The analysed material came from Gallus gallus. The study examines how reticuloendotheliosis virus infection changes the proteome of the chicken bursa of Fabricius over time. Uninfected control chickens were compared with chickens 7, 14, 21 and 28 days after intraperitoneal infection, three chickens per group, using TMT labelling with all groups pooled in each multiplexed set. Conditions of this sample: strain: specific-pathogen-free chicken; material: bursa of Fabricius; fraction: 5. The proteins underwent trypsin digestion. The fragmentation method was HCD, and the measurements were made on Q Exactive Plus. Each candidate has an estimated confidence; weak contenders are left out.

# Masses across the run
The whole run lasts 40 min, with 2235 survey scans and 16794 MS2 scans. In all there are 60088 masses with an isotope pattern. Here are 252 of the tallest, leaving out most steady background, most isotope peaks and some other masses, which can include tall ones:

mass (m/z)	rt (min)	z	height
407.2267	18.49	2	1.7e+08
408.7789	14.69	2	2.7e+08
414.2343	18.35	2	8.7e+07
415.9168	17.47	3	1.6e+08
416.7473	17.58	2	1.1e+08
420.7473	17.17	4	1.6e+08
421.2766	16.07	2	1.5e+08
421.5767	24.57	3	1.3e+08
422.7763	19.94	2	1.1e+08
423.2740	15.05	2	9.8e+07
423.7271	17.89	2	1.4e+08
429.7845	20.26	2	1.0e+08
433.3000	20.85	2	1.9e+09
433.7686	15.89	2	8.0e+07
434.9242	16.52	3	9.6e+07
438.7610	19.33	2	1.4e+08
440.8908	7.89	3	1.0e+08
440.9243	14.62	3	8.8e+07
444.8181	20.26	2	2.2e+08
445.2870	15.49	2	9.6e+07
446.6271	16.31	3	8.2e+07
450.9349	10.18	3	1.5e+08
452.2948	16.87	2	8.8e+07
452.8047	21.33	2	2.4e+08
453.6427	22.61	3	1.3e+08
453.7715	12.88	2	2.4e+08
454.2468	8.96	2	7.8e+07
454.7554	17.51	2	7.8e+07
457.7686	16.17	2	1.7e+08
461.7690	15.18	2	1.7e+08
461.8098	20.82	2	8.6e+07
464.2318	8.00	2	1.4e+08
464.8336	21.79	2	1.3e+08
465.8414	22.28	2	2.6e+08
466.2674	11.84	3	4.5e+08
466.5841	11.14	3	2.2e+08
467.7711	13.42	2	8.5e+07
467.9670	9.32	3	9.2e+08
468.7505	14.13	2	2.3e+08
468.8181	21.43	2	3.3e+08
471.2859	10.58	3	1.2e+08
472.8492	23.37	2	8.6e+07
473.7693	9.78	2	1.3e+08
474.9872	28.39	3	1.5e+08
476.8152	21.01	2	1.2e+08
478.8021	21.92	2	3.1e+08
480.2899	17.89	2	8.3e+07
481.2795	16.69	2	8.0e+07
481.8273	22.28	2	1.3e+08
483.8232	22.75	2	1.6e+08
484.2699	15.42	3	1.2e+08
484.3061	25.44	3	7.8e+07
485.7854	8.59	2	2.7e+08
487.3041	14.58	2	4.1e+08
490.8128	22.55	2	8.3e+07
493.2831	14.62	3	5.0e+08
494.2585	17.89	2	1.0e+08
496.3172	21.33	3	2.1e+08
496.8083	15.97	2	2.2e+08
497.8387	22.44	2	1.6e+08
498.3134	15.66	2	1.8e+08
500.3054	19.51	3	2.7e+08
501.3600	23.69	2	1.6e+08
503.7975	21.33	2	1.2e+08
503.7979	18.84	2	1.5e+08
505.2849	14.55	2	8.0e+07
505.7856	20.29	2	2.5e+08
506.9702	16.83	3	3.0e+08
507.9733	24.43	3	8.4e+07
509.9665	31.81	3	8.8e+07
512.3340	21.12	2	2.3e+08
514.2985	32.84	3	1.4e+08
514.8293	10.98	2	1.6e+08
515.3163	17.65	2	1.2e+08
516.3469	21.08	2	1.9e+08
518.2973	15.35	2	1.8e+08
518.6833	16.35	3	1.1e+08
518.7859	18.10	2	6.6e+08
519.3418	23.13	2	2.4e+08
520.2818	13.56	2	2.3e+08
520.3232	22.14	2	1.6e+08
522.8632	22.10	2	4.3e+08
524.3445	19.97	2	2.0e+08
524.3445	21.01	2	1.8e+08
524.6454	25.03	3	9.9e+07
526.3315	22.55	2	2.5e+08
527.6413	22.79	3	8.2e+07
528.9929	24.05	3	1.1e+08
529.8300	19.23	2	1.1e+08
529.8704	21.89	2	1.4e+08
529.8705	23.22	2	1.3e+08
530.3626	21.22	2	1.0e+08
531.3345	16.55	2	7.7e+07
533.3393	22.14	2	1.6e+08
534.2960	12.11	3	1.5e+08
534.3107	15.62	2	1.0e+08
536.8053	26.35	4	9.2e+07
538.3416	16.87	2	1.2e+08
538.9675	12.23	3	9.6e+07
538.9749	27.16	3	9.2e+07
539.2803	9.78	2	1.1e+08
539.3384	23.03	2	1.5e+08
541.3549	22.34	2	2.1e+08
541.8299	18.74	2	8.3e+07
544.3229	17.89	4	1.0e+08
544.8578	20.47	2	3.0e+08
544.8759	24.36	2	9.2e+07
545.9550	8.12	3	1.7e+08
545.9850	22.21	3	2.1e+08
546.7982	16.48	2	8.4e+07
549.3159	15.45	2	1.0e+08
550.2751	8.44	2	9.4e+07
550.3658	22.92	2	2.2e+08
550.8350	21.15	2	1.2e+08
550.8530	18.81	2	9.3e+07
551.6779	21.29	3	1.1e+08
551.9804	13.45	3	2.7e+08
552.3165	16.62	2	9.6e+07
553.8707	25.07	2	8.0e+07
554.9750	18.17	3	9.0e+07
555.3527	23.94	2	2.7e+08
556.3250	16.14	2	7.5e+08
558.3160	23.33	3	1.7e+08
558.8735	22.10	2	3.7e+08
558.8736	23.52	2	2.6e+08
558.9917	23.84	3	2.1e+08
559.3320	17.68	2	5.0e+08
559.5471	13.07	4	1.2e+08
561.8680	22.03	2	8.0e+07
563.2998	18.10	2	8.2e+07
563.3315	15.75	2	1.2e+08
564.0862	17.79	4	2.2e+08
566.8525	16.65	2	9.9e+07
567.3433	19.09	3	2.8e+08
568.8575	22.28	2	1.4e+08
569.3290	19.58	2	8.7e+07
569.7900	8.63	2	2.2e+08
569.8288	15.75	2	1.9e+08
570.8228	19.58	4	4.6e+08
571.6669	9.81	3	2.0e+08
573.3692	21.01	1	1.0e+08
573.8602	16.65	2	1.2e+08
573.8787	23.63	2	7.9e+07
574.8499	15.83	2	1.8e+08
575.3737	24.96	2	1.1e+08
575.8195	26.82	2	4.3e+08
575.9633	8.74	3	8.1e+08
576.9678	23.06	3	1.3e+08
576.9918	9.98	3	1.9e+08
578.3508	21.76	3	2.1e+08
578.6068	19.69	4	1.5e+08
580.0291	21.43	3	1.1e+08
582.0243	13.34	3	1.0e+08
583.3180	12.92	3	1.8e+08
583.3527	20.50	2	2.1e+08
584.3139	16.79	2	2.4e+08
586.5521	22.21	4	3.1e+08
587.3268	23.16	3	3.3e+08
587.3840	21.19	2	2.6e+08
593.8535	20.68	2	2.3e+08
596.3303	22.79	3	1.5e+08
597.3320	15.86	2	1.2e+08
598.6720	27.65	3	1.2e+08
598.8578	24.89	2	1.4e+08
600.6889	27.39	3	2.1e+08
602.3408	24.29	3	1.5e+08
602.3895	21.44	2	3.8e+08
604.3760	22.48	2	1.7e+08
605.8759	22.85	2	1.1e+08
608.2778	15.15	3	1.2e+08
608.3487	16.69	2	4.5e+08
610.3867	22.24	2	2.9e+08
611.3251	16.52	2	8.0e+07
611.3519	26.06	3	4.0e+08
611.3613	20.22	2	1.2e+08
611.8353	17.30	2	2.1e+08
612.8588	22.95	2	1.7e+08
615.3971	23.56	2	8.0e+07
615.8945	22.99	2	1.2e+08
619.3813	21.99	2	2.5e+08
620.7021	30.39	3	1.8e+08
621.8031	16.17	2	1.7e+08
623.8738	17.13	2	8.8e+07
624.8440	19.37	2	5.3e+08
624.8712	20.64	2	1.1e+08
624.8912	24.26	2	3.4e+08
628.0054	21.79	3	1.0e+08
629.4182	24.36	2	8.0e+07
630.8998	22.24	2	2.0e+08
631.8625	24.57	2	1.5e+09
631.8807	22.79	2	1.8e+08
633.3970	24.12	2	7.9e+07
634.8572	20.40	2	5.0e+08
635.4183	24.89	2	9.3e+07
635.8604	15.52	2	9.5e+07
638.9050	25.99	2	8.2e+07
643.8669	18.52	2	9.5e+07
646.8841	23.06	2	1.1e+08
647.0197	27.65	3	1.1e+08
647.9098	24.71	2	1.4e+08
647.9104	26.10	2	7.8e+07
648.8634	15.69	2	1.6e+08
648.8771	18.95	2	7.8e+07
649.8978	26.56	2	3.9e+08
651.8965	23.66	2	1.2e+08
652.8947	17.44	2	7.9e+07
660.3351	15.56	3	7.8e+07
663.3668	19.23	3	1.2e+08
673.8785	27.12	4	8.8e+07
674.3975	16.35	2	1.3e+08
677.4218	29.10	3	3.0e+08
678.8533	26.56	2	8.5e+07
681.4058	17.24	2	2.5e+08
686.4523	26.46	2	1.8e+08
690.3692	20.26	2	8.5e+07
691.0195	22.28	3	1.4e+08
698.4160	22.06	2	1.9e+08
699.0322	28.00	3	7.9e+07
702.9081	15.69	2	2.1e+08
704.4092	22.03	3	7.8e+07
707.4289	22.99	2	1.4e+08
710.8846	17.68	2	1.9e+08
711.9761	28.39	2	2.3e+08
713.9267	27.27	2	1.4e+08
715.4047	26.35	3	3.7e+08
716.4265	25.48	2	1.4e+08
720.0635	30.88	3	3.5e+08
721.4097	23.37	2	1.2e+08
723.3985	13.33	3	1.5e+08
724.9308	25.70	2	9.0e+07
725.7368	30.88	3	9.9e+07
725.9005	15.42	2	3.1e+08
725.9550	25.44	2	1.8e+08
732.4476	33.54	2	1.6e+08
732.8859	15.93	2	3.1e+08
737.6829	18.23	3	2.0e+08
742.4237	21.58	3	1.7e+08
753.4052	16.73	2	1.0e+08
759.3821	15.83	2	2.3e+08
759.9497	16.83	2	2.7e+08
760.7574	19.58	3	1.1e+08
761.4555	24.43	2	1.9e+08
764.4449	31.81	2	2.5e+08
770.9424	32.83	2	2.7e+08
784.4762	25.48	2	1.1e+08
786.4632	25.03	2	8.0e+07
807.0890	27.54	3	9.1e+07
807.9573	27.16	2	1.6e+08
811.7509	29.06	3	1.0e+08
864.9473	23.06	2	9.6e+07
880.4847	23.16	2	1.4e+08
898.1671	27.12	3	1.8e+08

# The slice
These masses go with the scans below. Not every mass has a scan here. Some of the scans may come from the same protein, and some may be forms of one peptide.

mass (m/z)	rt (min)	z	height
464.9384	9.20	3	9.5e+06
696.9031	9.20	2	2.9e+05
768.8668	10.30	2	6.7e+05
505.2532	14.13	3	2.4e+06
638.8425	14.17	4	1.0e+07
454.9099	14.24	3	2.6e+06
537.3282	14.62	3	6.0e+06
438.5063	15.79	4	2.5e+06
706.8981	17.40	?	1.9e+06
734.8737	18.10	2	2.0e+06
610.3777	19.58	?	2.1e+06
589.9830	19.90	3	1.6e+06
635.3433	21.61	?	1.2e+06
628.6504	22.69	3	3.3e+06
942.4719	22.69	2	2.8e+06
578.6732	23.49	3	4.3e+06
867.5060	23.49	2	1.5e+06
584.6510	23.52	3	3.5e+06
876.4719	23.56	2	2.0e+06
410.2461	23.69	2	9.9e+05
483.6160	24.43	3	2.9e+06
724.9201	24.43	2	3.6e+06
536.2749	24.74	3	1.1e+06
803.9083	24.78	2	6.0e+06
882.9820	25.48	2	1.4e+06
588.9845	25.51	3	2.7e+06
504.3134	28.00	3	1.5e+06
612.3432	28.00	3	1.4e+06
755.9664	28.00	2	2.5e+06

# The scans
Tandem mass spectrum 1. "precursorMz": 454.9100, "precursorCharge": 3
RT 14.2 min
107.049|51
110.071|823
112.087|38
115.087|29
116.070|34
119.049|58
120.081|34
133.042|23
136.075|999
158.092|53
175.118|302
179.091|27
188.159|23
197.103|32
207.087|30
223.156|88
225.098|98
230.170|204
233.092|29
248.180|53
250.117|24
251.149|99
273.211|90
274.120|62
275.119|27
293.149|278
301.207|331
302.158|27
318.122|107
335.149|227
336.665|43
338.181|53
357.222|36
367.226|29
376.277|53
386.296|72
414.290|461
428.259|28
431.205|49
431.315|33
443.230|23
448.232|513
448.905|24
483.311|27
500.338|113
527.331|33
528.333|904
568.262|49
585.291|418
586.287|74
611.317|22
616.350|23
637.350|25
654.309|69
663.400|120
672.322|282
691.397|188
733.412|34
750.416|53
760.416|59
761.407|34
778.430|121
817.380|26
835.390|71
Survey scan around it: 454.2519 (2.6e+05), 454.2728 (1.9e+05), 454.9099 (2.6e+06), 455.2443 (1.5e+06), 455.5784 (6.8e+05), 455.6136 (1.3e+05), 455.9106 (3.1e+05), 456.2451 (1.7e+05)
Interpretation: (+229.16)-ALNYSHLC(+57.02)R, 99%
Source protein: Nuclear pore complex protein Nup98-Nup96 (NUP98, A0A8V0XI70)
Assignments: imm. Y = 136.075 | b3 = 528.333 | imm. H = 110.071 | y3 = 448.232 | b2 = 414.290 | y4 = 585.291 | b1 = 301.207 | y1 = 175.118 | y5 = 672.322 | y4^2 = 293.149 | y2 = 335.149 | cleaved tag = 230.170 | b4 = 691.397 | b5 = 778.430 | a4 = 663.400 | a3 = 500.338 | y2-17 = 318.122 | HL internal = 251.149 | SH internal = 225.098 | a1 = 273.211 | HL-28 internal = 223.156 | b8-17^2 = 586.287 | a2 = 386.296 | y6 = 835.390 | y5-18 = 654.309 | LC(+57.02) internal = 274.120 | b5-18 = 760.416 | y1-17 = 158.092 | SHL internal = 338.181 | y3-17 = 431.205 | y4-17 = 568.262 | y5^2 = 336.665 | imm. R-17 = 112.087 | b5-17 = 761.407 | SH-28 internal = 197.103 | SH-18 internal = 207.087 | y6-18 = 817.380 | precursor-18^3 = 448.905 | imm. C(cam) = 133.042

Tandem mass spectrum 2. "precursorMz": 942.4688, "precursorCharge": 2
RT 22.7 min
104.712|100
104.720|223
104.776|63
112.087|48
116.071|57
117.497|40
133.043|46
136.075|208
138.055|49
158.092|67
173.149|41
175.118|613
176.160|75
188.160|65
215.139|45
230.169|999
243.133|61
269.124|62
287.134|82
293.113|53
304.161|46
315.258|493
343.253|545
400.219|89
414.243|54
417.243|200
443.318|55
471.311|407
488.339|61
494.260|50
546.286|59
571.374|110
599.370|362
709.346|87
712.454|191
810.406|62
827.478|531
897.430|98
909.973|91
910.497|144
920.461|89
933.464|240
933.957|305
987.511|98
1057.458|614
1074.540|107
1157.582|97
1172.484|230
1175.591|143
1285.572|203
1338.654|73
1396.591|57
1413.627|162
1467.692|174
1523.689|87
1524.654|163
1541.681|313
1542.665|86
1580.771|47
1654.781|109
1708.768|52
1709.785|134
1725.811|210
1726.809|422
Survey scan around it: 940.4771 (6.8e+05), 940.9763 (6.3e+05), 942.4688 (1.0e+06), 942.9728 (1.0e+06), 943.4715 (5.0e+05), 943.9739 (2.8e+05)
Interpretation: (+229.16)-IQQLDC(+57.02)STYELER, 99%
Source protein: Nuclear pore complex protein Nup98-Nup96 (NUP98, A0A8V0XI70)
Assignments: cleaved tag = 230.169 | y8 = 1057.458 | y1 = 175.118 | b1 = 343.253 | b5 = 827.478 | a1 = 315.258 | b2 = 471.311 | b3 = 599.370 | y12 = 1541.681 | precursor-17^2 = 933.957 | precursor-18^2 = 933.464 | y9 = 1172.484 | imm. Y = 136.075 | y10 = 1285.572 | y3 = 417.243 | b4 = 712.454 | b10 = 1467.692 | y12-17 = 1524.654 | y11 = 1413.627 | b8 = 1175.591 | a3 = 571.374 | b7 = 1074.540 | y7 = 897.430 | b6 = 987.511 | b8-18 = 1157.582 | y3-17 = 400.219 | y5 = 709.346 | y2-17 = 287.134 | b9 = 1338.654 | y1-17 = 158.092 | EL internal = 243.133 | y4 = 546.286 | y11-17 = 1396.591 | a2 = 443.318 | YE internal = 293.113 | imm. R-17 = 112.087 | b11 = 1580.771 | y2 = 304.161 | imm. C(cam) = 133.043 | EL-28 internal = 215.139

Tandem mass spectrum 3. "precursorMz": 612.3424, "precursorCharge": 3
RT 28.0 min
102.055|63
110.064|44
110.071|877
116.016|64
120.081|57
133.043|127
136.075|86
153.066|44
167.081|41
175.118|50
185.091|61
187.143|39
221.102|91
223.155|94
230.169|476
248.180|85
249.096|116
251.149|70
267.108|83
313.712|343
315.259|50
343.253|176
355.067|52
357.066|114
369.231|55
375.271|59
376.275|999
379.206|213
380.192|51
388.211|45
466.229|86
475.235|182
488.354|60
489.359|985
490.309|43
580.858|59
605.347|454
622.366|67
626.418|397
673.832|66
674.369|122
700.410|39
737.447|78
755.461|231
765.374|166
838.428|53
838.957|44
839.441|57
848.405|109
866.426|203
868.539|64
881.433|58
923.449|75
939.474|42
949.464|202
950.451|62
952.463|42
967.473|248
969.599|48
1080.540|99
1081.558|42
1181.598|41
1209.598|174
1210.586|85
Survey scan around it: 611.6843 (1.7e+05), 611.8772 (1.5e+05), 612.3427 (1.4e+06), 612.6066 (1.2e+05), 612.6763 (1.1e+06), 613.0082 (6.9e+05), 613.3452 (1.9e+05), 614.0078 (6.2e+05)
Interpretation: (+229.16)-LFDC(+57.02)TTLEHLK(+229.16), 99%
Source protein: Eukaryotic translation initiation factor 3 subunit I (EIF3I, E1C6T8)
Assignments: y1 = 376.275 | y2 = 489.359 | imm. H = 110.071 | cleaved tag = 230.169 | b3 = 605.347 | y3 = 626.418 | y3^2 = 313.712 | b6 = 967.473 | y4 = 755.461 | b5 = 866.426 | b6-18 = 949.464 | b1 = 343.253 | b8 = 1209.598 | b4 = 765.374 | imm. C(cam) = 133.043 | EH-18 internal = 249.096 | HL-28 internal = 223.155 | EH internal = 267.108 | y4-18 = 737.447 | HL internal = 251.149 | b9^2 = 673.832 | y5 = 868.539 | imm. E = 102.055 | imm. F = 120.081 | y4-18^2 = 369.231 | a5 = 838.428 | LEH internal = 380.192 | a1 = 315.259 | y6 = 969.599 | a6 = 939.474 | a8 = 1181.598

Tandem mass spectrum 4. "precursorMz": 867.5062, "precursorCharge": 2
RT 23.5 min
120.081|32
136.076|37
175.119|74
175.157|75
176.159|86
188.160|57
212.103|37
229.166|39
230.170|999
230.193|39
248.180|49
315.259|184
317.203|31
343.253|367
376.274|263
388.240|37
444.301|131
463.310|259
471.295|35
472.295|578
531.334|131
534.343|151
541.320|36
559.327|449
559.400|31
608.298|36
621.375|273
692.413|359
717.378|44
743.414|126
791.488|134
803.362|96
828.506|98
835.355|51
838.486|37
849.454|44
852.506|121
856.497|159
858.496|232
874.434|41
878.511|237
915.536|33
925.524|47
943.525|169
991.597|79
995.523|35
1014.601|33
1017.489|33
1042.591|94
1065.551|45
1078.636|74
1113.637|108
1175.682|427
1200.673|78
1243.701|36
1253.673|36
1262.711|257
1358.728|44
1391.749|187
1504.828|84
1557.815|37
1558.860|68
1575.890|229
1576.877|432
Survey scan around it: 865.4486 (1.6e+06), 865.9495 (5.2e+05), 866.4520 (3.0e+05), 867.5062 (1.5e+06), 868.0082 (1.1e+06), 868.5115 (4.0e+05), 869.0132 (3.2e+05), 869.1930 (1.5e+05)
Interpretation: (+229.16)-LESPSLSVASASK(+229.16), 99%
Source protein: Pyrroline-5-carboxylate reductase (PYCR1, A0A1D5PKK0)
Assignments: cleaved tag = 230.170 | b2 = 472.295 | b3 = 559.327 | y10 = 1175.682 | b1 = 343.253 | y5 = 692.413 | y4 = 621.375 | y1 = 376.274 | y2 = 463.310 | y11 = 1262.711 | y7 = 878.511 | precursor-18^2 = 858.496 | y12 = 1391.749 | a1 = 315.259 | b7 = 943.525 | b6 = 856.497 | y3 = 534.343 | y6 = 791.488 | a2 = 444.301 | a3 = 531.334 | b5 = 743.414 | b9 = 1113.637 | a6 = 828.506 | b8 = 1042.591 | y8 = 991.597 | b10 = 1200.673 | y9 = 1078.636 | b7-18 = 925.524 | b12 = 1358.728 | b6-18 = 838.486 | b3-18 = 541.320 | a7 = 915.536 | a8 = 1014.601

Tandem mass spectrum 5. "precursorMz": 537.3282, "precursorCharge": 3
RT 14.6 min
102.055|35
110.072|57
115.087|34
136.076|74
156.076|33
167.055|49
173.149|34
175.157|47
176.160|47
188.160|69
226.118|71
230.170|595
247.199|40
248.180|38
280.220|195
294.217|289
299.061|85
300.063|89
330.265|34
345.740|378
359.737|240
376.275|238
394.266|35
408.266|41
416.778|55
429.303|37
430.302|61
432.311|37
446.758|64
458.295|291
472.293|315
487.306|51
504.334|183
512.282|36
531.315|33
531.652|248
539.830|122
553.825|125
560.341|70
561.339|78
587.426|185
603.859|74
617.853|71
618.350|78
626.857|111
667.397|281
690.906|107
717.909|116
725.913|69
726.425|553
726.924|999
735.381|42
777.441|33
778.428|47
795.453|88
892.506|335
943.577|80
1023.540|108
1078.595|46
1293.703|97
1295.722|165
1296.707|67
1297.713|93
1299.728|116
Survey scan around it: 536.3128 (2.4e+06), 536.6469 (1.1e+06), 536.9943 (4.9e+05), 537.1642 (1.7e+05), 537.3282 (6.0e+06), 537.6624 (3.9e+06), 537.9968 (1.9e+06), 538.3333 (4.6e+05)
Interpretation: (+229.16)-K(+229.16)MPQYQK(+229.16), 99%
Source protein: Syntaxin-binding protein 1 (STXBP1, Q6R748)
Assignments: cleaved tag = 230.170 | y5 = 892.506 | b4^2 = 472.293 | b1^2 = 294.217 | y3 = 667.397 | precursor-17^3 = 531.652 | b2^2 = 359.737 | y1 = 376.275 | b1 = 587.426 | y2 = 504.334 | b5^2 = 553.825 | y6 = 1023.540 | y4 = 795.453 | b4 = 943.577 | b6^2 isotope = 618.350 | imm. Y = 136.076 | b6^2 = 617.853 | y5^2 = 446.758 | y2-17 = 487.306 | y4-17 = 778.428 | b3^2 = 408.266 | y6^2 = 512.282 | y4-18 = 777.441

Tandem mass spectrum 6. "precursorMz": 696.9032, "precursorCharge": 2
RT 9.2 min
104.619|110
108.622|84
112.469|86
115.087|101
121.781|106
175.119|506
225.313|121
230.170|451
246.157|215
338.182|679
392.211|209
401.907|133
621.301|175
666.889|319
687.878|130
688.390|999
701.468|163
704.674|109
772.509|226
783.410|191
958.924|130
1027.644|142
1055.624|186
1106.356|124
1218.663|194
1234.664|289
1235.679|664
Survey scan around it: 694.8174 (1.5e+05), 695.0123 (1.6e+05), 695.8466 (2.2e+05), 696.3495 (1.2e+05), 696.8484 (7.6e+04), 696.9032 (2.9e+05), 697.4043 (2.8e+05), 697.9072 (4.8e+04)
Interpretation: (+229.16)-NK(+229.16)APGEYR, 95%
Source protein: Syntaxin-binding protein 1 (STXBP1, Q6R748)
Assignments: precursor-17^2 = 688.390 | y2 = 338.182 | y1 = 175.119 | cleaved tag = 230.170 | b3 = 772.509 | b6 = 1055.624 | y5 = 621.301 | b2 = 701.468

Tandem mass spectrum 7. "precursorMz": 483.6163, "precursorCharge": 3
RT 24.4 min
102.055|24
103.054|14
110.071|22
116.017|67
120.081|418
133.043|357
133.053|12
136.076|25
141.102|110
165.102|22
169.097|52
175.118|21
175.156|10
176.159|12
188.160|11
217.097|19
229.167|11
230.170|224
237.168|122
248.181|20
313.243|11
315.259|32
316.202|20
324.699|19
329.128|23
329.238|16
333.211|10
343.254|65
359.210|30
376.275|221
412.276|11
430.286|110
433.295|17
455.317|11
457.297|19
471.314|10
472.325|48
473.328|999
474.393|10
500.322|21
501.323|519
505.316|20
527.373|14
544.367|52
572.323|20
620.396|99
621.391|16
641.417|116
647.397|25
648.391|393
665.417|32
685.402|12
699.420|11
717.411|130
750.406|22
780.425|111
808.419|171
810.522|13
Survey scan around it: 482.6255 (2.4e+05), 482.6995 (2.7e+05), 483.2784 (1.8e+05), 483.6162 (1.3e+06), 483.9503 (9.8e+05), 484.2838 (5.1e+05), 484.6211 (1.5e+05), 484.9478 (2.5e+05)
Interpretation: (+229.16)-LSAFC(+57.02)PAPK(+229.16), 99%
Source protein: Pyrroline-5-carboxylate reductase (PYCR1, A0A1D5PKK0)
Assignments: y2 = 473.328 | b3 = 501.323 | imm. F = 120.081 | b4 = 648.391 | imm. C(cam) = 133.043 | cleaved tag = 230.170 | y1 = 376.275 | b5 = 808.419 | y2^2 = 237.168 | y4 = 641.417 | a5 = 780.425 | PA-28 internal = 141.102 | b2 = 430.286 | a4 = 620.396 | b1 = 343.254 | y3 = 544.367 | PA internal = 169.097 | a1 = 315.259 | C(+57.02)PA internal = 329.128 | y2-18 = 455.317 | b2-18 = 412.276

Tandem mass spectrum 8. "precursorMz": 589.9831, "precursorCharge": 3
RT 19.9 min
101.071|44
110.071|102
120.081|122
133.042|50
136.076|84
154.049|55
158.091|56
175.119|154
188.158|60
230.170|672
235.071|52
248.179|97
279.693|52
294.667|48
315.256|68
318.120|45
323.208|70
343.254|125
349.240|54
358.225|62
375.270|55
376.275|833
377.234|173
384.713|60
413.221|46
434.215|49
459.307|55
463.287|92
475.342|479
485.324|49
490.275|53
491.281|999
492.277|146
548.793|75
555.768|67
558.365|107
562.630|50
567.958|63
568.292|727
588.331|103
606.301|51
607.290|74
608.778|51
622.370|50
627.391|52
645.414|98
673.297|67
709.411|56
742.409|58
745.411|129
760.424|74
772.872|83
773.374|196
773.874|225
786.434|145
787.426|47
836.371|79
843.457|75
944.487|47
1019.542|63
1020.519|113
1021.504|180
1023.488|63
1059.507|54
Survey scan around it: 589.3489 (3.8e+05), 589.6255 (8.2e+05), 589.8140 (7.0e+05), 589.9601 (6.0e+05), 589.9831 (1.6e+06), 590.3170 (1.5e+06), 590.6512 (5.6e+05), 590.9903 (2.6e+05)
Interpretation: (+229.16)-FNPPTGTDSM(+15.99)VK(+229.16), 99%
Source protein: Nuclear pore complex protein Nup98-Nup96 (NUP98, A0A8V0XI70)
Assignments: b2 = 491.281 | y1 = 376.275 | cleaved tag = 230.170 | y2 = 475.342 | b1 = 377.234 | b5 = 786.434 | imm. F = 120.081 | b3 = 588.331 | y4-64 = 645.414 | a2 = 463.287 | b6 = 843.457 | y4 = 709.411 | a1 = 349.240 | y3 = 622.370 | b7 = 944.487

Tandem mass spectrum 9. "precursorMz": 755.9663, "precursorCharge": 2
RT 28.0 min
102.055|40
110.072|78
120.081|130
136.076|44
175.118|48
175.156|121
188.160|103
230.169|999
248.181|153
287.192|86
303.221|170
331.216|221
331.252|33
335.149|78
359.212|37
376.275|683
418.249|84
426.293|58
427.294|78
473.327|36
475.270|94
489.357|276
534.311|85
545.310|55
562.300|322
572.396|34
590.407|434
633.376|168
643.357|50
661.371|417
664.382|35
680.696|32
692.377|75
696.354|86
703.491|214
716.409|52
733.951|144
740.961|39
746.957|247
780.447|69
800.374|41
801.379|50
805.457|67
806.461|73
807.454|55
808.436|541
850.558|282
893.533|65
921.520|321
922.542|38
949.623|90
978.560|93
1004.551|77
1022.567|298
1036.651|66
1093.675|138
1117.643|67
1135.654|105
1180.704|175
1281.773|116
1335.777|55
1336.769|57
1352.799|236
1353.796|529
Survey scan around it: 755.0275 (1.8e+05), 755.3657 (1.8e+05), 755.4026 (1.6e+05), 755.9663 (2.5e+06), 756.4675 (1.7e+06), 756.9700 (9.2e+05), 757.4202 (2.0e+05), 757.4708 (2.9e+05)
Interpretation: (+229.16)-TSGSVFITLK(+229.16), 99%
Source protein: Signal recognition particle 14 kDa protein (SRP14, A0A8V0ZVK0)
Assignments: cleaved tag = 230.169 | y1 = 376.275 | b6 = 808.436 | y3 = 590.407 | b5 = 661.371 | b4 = 562.300 | b7 = 921.520 | b8 = 1022.567 | y5 = 850.558 | y2 = 489.357 | precursor-18^2 = 746.957 | b1 = 331.216 | y4 = 703.491 | y9 = 1180.704 | a1 = 303.221 | a5 = 633.376 | y8 = 1093.675 | imm. F = 120.081 | b9 = 1135.654 | b3 = 475.270 | y6 = 949.623 | b2 = 418.249 | b8-18 = 1004.551 | a6 = 780.447 | b9-18 = 1117.643 | y7 = 1036.651 | b5-18 = 643.357 | y3-18 = 572.396

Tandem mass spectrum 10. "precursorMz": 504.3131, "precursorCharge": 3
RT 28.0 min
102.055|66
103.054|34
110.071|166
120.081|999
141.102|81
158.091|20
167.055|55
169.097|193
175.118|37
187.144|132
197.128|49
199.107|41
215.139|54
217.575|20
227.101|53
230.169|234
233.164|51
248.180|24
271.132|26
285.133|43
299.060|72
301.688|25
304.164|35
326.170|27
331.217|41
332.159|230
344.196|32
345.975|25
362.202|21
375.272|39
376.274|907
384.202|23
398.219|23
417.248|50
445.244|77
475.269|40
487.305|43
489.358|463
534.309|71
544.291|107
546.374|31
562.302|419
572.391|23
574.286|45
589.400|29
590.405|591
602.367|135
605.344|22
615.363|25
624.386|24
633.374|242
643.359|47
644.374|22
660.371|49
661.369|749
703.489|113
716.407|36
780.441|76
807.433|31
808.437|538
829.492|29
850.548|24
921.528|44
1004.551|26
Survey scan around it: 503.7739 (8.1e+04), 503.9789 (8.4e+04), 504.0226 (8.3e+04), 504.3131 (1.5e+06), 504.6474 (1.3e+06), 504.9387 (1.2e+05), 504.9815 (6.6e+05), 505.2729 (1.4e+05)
Same neutral mass as scan 9, in a different charge state and at about the same time. Recurring here: that scan's b4, b5, b6, b7, y1, y2, y3 and y4.
Interpretation: (+229.16)-TSGSVFITLK(+229.16), 99%
Source protein: Signal recognition particle 14 kDa protein (SRP14, A0A8V0ZVK0)
Assignments: imm. F = 120.081 | y1 = 376.274 | b5 = 661.369 | y3 = 590.405 | b6 = 808.437 | y2 = 489.358 | b4 = 562.302 | a5 = 633.374 | cleaved tag = 230.169 | IT-28 internal = 187.144 | y4 = 703.489 | b4-18 = 544.291 | a6 = 780.441 | a4 = 534.309 | IT internal = 215.139 | IT-18 internal = 197.128 | b5-18 = 643.359 | b7 = 921.528 | b1 = 331.217 | b3 = 475.269 | b8-18 = 1004.551 | y3-18 = 572.391

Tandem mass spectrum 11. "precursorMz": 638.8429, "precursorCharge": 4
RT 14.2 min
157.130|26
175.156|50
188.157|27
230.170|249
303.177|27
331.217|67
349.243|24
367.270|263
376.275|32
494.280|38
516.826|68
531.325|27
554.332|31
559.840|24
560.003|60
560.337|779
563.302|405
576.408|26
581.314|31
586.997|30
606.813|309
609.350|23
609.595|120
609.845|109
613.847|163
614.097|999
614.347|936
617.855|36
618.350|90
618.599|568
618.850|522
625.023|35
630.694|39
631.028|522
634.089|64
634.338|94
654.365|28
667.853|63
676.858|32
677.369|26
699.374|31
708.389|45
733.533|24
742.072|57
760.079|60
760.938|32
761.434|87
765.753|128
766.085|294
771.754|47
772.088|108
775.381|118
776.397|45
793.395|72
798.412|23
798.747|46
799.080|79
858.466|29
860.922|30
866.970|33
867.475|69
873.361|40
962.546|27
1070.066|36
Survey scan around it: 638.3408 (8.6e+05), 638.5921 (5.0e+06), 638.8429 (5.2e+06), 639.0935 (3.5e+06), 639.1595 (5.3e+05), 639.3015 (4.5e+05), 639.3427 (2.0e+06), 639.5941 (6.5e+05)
Interpretation: no confident match

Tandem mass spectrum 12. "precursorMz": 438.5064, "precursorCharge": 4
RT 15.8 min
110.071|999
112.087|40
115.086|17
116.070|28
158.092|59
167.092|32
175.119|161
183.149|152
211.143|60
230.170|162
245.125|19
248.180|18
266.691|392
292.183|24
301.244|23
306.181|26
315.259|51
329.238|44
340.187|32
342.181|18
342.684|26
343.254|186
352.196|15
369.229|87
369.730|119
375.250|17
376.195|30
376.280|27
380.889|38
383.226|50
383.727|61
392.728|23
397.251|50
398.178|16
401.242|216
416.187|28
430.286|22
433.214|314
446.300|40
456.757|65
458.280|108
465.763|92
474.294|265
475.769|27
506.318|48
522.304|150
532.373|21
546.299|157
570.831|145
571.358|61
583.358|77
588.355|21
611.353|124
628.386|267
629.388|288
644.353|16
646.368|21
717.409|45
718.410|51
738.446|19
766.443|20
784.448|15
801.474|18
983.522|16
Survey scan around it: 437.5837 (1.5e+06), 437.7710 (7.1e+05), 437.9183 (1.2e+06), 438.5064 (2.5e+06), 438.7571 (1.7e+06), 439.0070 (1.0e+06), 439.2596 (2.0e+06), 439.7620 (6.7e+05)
Interpretation: (+229.16)-LMHPIEPGDK(+229.16)R, 99%
Source protein: DEF6 guanine nucleotide exchange factor (DEF6, A0A8V1A6R2)
Assignments: imm. H = 110.071 | y2^2 = 266.691 | y3-18 = 629.388 | b2 = 474.294 | y5^2 = 401.242 | b1 = 343.254 | cleaved tag = 230.170 | y1 = 175.119 | PI-28 internal = 183.149 | y7^2 = 522.304 | y8^2 = 570.831 | b3 = 611.353 | y6^2 = 465.763 | a3 = 583.358 | y6-18^2 = 456.757 | PI internal = 211.143 | y1-17 = 158.092 | a1 = 315.259 | a2 = 446.300 | imm. R-17 = 112.087 | y8^3 = 380.889 | PIE internal = 340.187 | b6^2 = 475.769 | b3^2 = 306.181 | y5-17^2 = 392.728 | y2 = 532.373 | y5 = 801.474 | y5-17 = 784.448

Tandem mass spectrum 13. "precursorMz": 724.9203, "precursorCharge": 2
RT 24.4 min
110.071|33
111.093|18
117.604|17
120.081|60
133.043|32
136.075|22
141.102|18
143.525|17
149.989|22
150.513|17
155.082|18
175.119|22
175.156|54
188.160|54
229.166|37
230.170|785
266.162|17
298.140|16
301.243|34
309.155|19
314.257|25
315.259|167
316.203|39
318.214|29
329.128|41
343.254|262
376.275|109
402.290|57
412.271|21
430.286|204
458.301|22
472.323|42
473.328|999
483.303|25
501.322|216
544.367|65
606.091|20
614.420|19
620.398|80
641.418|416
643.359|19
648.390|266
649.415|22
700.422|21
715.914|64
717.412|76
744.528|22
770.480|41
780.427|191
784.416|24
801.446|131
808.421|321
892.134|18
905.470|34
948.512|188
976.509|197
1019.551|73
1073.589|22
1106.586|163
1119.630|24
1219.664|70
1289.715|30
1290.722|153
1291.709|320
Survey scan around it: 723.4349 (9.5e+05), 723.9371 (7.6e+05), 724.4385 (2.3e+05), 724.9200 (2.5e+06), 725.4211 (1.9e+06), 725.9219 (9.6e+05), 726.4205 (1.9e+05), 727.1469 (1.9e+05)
The same neutral mass as scan 7, at another charge and at about the same time. Shared peaks include that scan's b2, b3, b4, b5, y1, y2, y3 and y4.
Interpretation: (+229.16)-LSAFC(+57.02)PAPK(+229.16), 99%
Source protein: Pyrroline-5-carboxylate reductase (PYCR1, A0A1D5PKK0)
Assignments: y2 = 473.328 | cleaved tag = 230.170 | y4 = 641.418 | b5 = 808.421 | b4 = 648.390 | b1 = 343.254 | b3 = 501.322 | b2 = 430.286 | b7 = 976.509 | a5 = 780.427 | y6 = 948.512 | a1 = 315.259 | y8 = 1106.586 | y5 = 801.446 | y1 = 376.275 | a4 = 620.398 | y7 = 1019.551 | y3 = 544.367 | precursor-18^2 = 715.914 | imm. F = 120.081 | a2 = 402.290 | C(+57.02)PA internal = 329.128 | b6 = 905.470 | imm. C(cam) = 133.043 | y5-17 = 784.416 | b2-18 = 412.271

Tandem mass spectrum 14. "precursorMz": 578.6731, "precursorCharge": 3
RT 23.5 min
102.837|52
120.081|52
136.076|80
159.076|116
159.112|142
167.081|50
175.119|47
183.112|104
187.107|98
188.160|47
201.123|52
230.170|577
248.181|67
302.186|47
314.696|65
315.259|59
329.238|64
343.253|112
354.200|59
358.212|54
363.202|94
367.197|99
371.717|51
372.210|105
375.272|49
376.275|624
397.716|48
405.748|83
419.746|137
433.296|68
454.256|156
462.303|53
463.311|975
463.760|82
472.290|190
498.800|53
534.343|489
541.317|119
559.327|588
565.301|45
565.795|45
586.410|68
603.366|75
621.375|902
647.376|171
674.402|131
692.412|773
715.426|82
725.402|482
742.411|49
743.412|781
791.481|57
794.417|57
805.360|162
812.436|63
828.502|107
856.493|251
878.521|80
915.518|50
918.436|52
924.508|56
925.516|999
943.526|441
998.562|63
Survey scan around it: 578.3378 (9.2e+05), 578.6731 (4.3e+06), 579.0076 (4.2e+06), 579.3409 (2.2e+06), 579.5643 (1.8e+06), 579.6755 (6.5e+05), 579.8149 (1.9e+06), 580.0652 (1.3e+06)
The same neutral mass as scan 4, at another charge and at about the same time. The peaks in common include scan 4's b7, y1, y2, y3, y4, y5, y6 and y7.
Interpretation: (+229.16)-LESPSLSVASASK(+229.16), 99%
Source protein: Pyrroline-5-carboxylate reductase (PYCR1, A0A1D5PKK0)
Assignments: b7-18 = 925.516 | y2 = 463.311 | y4 = 621.375 | b5 = 743.412 | y5 = 692.412 | y1 = 376.275 | b3 = 559.327 | cleaved tag = 230.170 | y3 = 534.343 | b5-18 = 725.402 | b7 = 943.526 | b6 = 856.493 | SV-28 internal = 159.112 | y5-18 = 674.402 | b3-18 = 541.317 | AS internal = 159.076 | b1 = 343.253 | a6 = 828.502 | SL-18 internal = 183.112 | SV internal = 187.107 | y7 = 878.521 | y4-18 = 603.366 | a1 = 315.259 | y6 = 791.481 | SL internal = 201.123 | y4-18^2 = 302.186

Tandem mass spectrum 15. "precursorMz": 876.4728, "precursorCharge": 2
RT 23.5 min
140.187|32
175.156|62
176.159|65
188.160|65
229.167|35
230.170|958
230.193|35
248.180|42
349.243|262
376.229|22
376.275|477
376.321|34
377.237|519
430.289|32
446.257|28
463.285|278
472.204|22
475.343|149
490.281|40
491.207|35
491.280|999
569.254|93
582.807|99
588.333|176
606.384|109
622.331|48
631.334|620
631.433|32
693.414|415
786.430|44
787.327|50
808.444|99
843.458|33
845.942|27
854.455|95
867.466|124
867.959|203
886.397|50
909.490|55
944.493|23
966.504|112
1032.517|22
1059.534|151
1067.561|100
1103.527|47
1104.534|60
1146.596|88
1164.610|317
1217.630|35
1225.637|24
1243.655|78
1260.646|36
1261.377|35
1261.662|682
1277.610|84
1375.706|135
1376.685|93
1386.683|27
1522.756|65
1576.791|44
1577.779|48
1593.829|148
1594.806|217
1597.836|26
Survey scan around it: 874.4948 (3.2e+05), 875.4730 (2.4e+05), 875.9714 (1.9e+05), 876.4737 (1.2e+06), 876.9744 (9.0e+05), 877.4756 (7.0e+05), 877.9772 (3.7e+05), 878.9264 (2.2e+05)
Compared with scan 8, the neutral mass is about 16.00 Da lighter. Recurring here: that scan's b1, b2, b3, b5, b6, b7, y1 and y2. Shifted by that mass: that scan's y3 to 606.384, y4 to 693.414.
Interpretation: (+229.16)-FNPPTGTDSMVK(+229.16), 99%
Source protein: Nuclear pore complex protein Nup98-Nup96 (NUP98, A0A8V0XI70)
Assignments: b2 = 491.280 | cleaved tag = 230.170 | y10 = 1261.662 | y10^2 = 631.334 | b1 = 377.237 | y1 = 376.275 | y4 = 693.414 | y9 = 1164.610 | a2 = 463.285 | a1 = 349.243 | precursor-17^2 = 867.959 | b3 = 588.333 | b8 = 1059.534 | y2 = 475.343 | y11 = 1375.706 | precursor-18^2 = 867.466 | y7 = 966.504 | y3 = 606.384 | y8 = 1067.561 | y5 = 808.444 | y9^2 = 582.807 | PPTGTD internal = 569.254 | y9-18 = 1146.596 | b10 = 1277.610 | y10-18 = 1243.655 | y6 = 909.490 | y10-18^2 = 622.331 | b5 = 786.430 | b6 = 843.458 | b7 = 944.493 | PTGTD internal = 472.204

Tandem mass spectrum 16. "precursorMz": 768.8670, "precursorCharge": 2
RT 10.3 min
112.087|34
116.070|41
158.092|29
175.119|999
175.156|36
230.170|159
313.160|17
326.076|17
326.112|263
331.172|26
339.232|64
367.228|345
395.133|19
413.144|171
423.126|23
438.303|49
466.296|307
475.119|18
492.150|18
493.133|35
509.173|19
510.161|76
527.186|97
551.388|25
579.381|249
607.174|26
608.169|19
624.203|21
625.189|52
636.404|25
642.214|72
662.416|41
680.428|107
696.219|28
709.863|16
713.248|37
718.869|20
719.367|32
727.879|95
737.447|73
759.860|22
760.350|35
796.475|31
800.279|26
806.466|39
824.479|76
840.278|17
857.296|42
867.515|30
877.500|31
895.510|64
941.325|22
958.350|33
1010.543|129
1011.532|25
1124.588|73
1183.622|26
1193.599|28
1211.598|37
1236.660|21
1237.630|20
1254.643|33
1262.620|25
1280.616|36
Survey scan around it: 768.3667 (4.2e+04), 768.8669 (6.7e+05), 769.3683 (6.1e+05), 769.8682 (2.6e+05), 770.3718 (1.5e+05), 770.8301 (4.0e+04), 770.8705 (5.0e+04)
Interpretation: (+229.16)-HVLTGSADNSC(+47.98)R, 90%
Source protein: Eukaryotic translation initiation factor 3 subunit I (EIF3I, E1C6T8)
Assignments: y1 = 175.119 | b1 = 367.228 | b2 = 466.296 | y2 = 326.112 | b3 = 579.381 | y3 = 413.144 | cleaved tag = 230.170 | b8 = 1010.543 | b4 = 680.428 | y4 = 527.186 | b6 = 824.479 | y4-17 = 510.161 | b5 = 737.447 | b9 = 1124.588 | y5 = 642.214 | b7 = 895.510 | a1 = 339.232 | y5-17 = 625.189 | a2 = 438.303 | y8 = 857.296 | b4-18 = 662.416 | b6-18 = 806.466 | y6 = 713.248 | precursor-17^2 = 760.350 | imm. R-17 = 112.087 | y9 = 958.350 | b7-18 = 877.500 | y1-17 = 158.092 | b10-18 = 1193.599 | y6-17 = 696.219 | y7 = 800.279 | a3 = 551.388 | precursor-18^2 = 759.860 | y9-17 = 941.325 | y5-18 = 624.203 | y3-18 = 395.133 | y4-18 = 509.173 | y8-17 = 840.278

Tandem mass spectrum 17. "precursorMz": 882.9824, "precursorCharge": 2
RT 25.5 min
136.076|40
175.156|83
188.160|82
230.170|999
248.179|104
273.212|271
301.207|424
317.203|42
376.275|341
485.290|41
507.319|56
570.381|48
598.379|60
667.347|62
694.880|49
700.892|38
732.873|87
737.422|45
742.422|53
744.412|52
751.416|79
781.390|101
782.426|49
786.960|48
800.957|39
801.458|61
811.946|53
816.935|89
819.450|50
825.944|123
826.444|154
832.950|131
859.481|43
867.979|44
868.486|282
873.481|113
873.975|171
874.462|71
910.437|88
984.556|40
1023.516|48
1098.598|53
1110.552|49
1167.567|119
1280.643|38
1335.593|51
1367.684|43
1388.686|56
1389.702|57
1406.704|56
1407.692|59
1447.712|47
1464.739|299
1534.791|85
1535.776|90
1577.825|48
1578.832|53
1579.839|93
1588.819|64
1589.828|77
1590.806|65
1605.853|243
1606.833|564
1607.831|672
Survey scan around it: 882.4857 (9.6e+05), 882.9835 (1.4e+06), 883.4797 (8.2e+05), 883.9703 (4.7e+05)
Interpretation: (+229.16)-APSLGSLENC(+57.02)MK(+229.16), 90%
Source protein: Translocation protein SEC63 homolog (SEC63, A0A8V0YP44)
Assignments: cleaved tag = 230.170 | b1 = 301.207 | y1 = 376.275 | y11 = 1464.739 | a1 = 273.212 | precursor-18^2 = 873.975 | y8 = 1167.567 | y4 = 781.390 | y5 = 910.437 | y11^2 = 732.873 | precursor-17^2 = 874.462 | y3 = 667.347 | b4 = 598.379 | y2 = 507.319 | b6 = 742.422 | b9 = 1098.598 | y7 = 1110.552 | a4 = 570.381 | y6 = 1023.516 | y11-17 = 1447.712 | y10 = 1367.684 | b3 = 485.290 | b8 = 984.556 | y9 = 1280.643

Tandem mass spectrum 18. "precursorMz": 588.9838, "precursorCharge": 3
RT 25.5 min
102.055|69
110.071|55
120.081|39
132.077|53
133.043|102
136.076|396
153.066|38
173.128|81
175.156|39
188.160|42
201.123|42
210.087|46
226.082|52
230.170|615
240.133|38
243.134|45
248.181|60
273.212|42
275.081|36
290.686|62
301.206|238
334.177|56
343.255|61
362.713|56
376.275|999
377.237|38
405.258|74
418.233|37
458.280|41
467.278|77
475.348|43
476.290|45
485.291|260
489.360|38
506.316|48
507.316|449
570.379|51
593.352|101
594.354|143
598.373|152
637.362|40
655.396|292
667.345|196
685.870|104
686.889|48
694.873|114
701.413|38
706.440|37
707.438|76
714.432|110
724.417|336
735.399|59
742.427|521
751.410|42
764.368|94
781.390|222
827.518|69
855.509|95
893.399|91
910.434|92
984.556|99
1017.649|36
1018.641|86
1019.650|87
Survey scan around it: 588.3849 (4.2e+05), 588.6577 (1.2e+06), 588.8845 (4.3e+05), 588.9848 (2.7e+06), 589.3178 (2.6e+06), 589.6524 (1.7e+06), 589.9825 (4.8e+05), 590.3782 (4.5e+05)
The same neutral mass as scan 17, at another charge and at about the same time. Recurring here: scan 17's b4, b6, b8, y1, y2, y3, y4 and y5.
Interpretation: (+229.16)-APSLGSLENC(+57.02)MK(+229.16), 99%
Source protein: Translocation protein SEC63 homolog (SEC63, A0A8V0YP44)
Assignments: y1 = 376.275 | cleaved tag = 230.170 | b6 = 742.427 | y2 = 507.316 | b6-18 = 724.417 | b5 = 655.396 | b3 = 485.291 | b1 = 301.206 | y4 = 781.390 | y3 = 667.345 | b4 = 598.373 | a6 = 714.432 | imm. C(cam) = 133.043 | b8 = 984.556 | b7 = 855.509 | y4-17 = 764.368 | y5 = 910.434 | y5-17 = 893.399 | SL-28 internal = 173.128 | b3-18 = 467.278 | imm. E = 102.055 | a7 = 827.518 | y3^2 = 334.177 | a4 = 570.379 | LE internal = 243.134 | a1 = 273.212 | SL internal = 201.123 | NC(+57.02) internal = 275.081

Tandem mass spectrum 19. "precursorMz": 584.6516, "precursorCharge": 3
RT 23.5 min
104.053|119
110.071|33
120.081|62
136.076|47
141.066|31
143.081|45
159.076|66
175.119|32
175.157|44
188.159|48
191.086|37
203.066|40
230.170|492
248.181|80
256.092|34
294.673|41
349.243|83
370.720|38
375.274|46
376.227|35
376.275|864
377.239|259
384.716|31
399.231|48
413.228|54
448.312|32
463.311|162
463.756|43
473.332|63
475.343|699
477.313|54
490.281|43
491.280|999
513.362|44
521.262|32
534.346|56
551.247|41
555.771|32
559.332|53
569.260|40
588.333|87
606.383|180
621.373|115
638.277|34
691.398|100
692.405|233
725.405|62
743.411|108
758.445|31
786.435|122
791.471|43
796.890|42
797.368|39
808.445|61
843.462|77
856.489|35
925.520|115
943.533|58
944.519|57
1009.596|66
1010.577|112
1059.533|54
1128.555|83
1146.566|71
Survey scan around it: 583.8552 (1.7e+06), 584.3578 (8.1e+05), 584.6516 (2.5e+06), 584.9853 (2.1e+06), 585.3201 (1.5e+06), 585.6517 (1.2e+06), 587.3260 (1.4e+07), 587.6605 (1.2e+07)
Same neutral mass as scan 15, in a different charge state and at about the same time. Shared peaks include that scan's b3, b5, b6, b8, y1, y2, y3 and y5.
Interpretation: (+229.16)-FNPPTGTDSMVK(+229.16), 99%
Source protein: Nuclear pore complex protein Nup98-Nup96 (NUP98, A0A8V0XI70)
Assignments: b2 = 491.280 | y1 = 376.275 | y2 = 475.343 | cleaved tag = 230.170 | b1 = 377.239 | y3 = 606.383 | b5 = 786.435 | imm. M = 104.053 | b3 = 588.333 | b9-18 = 1128.555 | a1 = 349.243 | b6 = 843.462 | b9 = 1146.566 | TG internal = 159.076 | imm. F = 120.081 | y5 = 808.445 | b7 = 944.519 | b8 = 1059.533 | PPTGTD internal = 569.260 | DS internal = 203.066 | TG-18 internal = 141.066 | a5 = 758.445

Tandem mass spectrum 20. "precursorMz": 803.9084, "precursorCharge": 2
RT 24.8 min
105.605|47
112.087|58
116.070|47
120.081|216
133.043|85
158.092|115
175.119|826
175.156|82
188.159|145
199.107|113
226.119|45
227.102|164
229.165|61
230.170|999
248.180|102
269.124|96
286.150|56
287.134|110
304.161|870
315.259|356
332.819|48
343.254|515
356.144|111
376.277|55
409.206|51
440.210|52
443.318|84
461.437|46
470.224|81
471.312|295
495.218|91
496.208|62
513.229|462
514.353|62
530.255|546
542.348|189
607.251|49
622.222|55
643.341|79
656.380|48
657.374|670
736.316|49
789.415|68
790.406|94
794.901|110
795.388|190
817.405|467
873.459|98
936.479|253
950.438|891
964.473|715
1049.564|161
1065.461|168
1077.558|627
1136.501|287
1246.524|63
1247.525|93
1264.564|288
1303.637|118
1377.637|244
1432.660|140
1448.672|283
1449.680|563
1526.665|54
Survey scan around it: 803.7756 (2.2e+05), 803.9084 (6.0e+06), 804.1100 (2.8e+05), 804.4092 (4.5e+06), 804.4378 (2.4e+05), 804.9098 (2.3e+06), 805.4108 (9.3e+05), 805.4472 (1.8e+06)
Interpretation: (+229.16)-LQADC(+57.02)FIPEER, 99%
Source protein: Nuclear pore complex protein Nup98-Nup96 (NUP98, A0A8V0XI70)
Assignments: cleaved tag = 230.170 | y7 = 950.438 | y2 = 304.161 | y1 = 175.119 | b6 = 964.473 | b4 = 657.374 | b7 = 1077.558 | y4 = 530.255 | b1 = 343.254 | b5 = 817.405 | y4-17 = 513.229 | a1 = 315.259 | b2 = 471.312 | y10 = 1264.564 | y9 = 1136.501 | a6 = 936.479 | imm. F = 120.081 | precursor-17^2 = 795.388 | b3 = 542.348 | y8 = 1065.461 | PE internal = 227.102 | a7 = 1049.564 | y1-17 = 158.092 | PE-28 internal = 199.107 | PEE internal = 356.144 | precursor-18^2 = 794.901 | y2-17 = 287.134 | y6 = 790.406 | y10-17 = 1247.525 | imm. C(cam) = 133.043 | a2 = 443.318 | y5 = 643.341 | a5 = 789.415 | a3 = 514.353 | imm. R-17 = 112.087 | y2-18 = 286.150

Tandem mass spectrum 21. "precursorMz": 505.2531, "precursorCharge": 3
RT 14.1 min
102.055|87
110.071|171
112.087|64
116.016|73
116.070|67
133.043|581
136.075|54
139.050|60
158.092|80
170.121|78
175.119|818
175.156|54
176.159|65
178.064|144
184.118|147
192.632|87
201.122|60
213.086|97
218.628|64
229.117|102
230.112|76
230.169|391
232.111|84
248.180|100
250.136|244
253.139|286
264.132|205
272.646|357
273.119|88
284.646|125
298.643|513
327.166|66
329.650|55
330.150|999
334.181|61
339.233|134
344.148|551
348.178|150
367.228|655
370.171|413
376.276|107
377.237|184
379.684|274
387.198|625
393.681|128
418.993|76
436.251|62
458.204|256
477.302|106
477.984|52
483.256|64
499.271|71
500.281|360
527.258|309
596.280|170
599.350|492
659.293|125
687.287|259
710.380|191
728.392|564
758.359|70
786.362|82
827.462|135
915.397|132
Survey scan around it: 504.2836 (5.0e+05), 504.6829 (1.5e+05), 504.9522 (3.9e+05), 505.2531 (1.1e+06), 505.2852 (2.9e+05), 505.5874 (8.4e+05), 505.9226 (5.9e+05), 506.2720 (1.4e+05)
Interpretation: (+229.16)-HC(+57.02)C(+57.02)VEVLPDR, 99%
Source protein: DEF6 guanine nucleotide exchange factor (DEF6, A0A8V1A6R2)
Assignments: y1 = 175.119 | b1 = 367.228 | y3 = 387.198 | imm. C(cam) = 133.043 | y6 = 728.392 | b3^2 = 344.148 | y5 = 599.350 | y3-17 = 370.171 | cleaved tag = 230.169 | y4 = 500.281 | b2 = 527.258 | b3 = 687.287 | b5^2 = 458.204 | b2^2 = 264.132 | y6-18 = 710.380 | imm. H = 110.071 | b1^2 = 184.118 | y7 = 827.462 | a1 = 339.233 | b5 = 915.397 | b4^2 = 393.681 | a3 = 659.293 | VE internal = 229.117 | PD internal = 213.086 | y2-17 = 273.119 | imm. E = 102.055 | b4 = 786.362 | y1-17 = 158.092 | a4 = 758.359 | imm. R-17 = 112.087 | y4-17 = 483.256 | VE-28 internal = 201.122

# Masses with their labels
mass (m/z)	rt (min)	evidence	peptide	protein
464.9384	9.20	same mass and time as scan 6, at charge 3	(+229.16)-NK(+229.16)APGEYR	STXBP1
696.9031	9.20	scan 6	(+229.16)-NK(+229.16)APGEYR	STXBP1
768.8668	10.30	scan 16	(+229.16)-HVLTGSADNSC(+47.98)R	EIF3I
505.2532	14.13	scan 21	(+229.16)-HC(+57.02)C(+57.02)VEVLPDR	DEF6
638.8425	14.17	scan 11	not assigned	-
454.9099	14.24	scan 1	(+229.16)-ALNYSHLC(+57.02)R	NUP98
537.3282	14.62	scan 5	(+229.16)-K(+229.16)MPQYQK(+229.16)	STXBP1
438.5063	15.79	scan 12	(+229.16)-LMHPIEPGDK(+229.16)R	DEF6
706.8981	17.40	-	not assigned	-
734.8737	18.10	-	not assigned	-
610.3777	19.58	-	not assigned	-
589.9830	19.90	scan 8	(+229.16)-FNPPTGTDSM(+15.99)VK(+229.16)	NUP98
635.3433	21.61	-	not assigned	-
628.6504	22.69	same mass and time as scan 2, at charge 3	(+229.16)-IQQLDC(+57.02)STYELER	NUP98
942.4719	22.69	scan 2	(+229.16)-IQQLDC(+57.02)STYELER	NUP98
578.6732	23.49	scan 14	(+229.16)-LESPSLSVASASK(+229.16)	PYCR1
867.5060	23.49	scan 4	(+229.16)-LESPSLSVASASK(+229.16)	PYCR1
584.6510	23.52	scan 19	(+229.16)-FNPPTGTDSMVK(+229.16)	NUP98
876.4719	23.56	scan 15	(+229.16)-FNPPTGTDSMVK(+229.16)	NUP98
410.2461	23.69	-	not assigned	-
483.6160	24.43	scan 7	(+229.16)-LSAFC(+57.02)PAPK(+229.16)	PYCR1
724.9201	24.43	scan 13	(+229.16)-LSAFC(+57.02)PAPK(+229.16)	PYCR1
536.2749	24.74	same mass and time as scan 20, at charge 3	(+229.16)-LQADC(+57.02)FIPEER	NUP98
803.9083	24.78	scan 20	(+229.16)-LQADC(+57.02)FIPEER	NUP98
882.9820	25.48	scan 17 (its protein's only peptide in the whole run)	(+229.16)-APSLGSLENC(+57.02)MK(+229.16)	SEC63 (rests on one peptide)
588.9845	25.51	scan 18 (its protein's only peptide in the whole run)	(+229.16)-APSLGSLENC(+57.02)MK(+229.16)	SEC63 (rests on one peptide)
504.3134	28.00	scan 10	(+229.16)-TSGSVFITLK(+229.16)	SRP14
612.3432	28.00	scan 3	(+229.16)-LFDC(+57.02)TTLEHLK(+229.16)	EIF3I
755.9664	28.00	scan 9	(+229.16)-TSGSVFITLK(+229.16)	SRP14

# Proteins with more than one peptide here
- Scans 1, 2, 8, 15, 19 and 20: 4 peptides of Nuclear pore complex protein Nup98-Nup96 (NUP98, A0A8V0XI70). These scans cover residues 164-175, 1382-1392, 1531-1539 and 1703-1715 of its 1814 residues.
- Scans 3 and 16: 2 peptides of Eukaryotic translation initiation factor 3 subunit I (EIF3I, E1C6T8). These scans cover residues 66-77 and 214-224 of its 325 residues.
- Scans 4, 7, 13 and 14: 2 peptides of Pyrroline-5-carboxylate reductase (PYCR1, A0A1D5PKK0). These scans cover residues 108-116 and 292-304 of its 318 residues.
- Scans 5 and 6: 2 peptides of Syntaxin-binding protein 1 (STXBP1, Q6R748). These scans cover residues 333-339 and 525-532 of its 594 residues.
- Scans 12 and 21: 2 peptides of DEF6 guanine nucleotide exchange factor (DEF6, A0A8V1A6R2). These scans cover residues 272-281 and 557-567 of its 635 residues.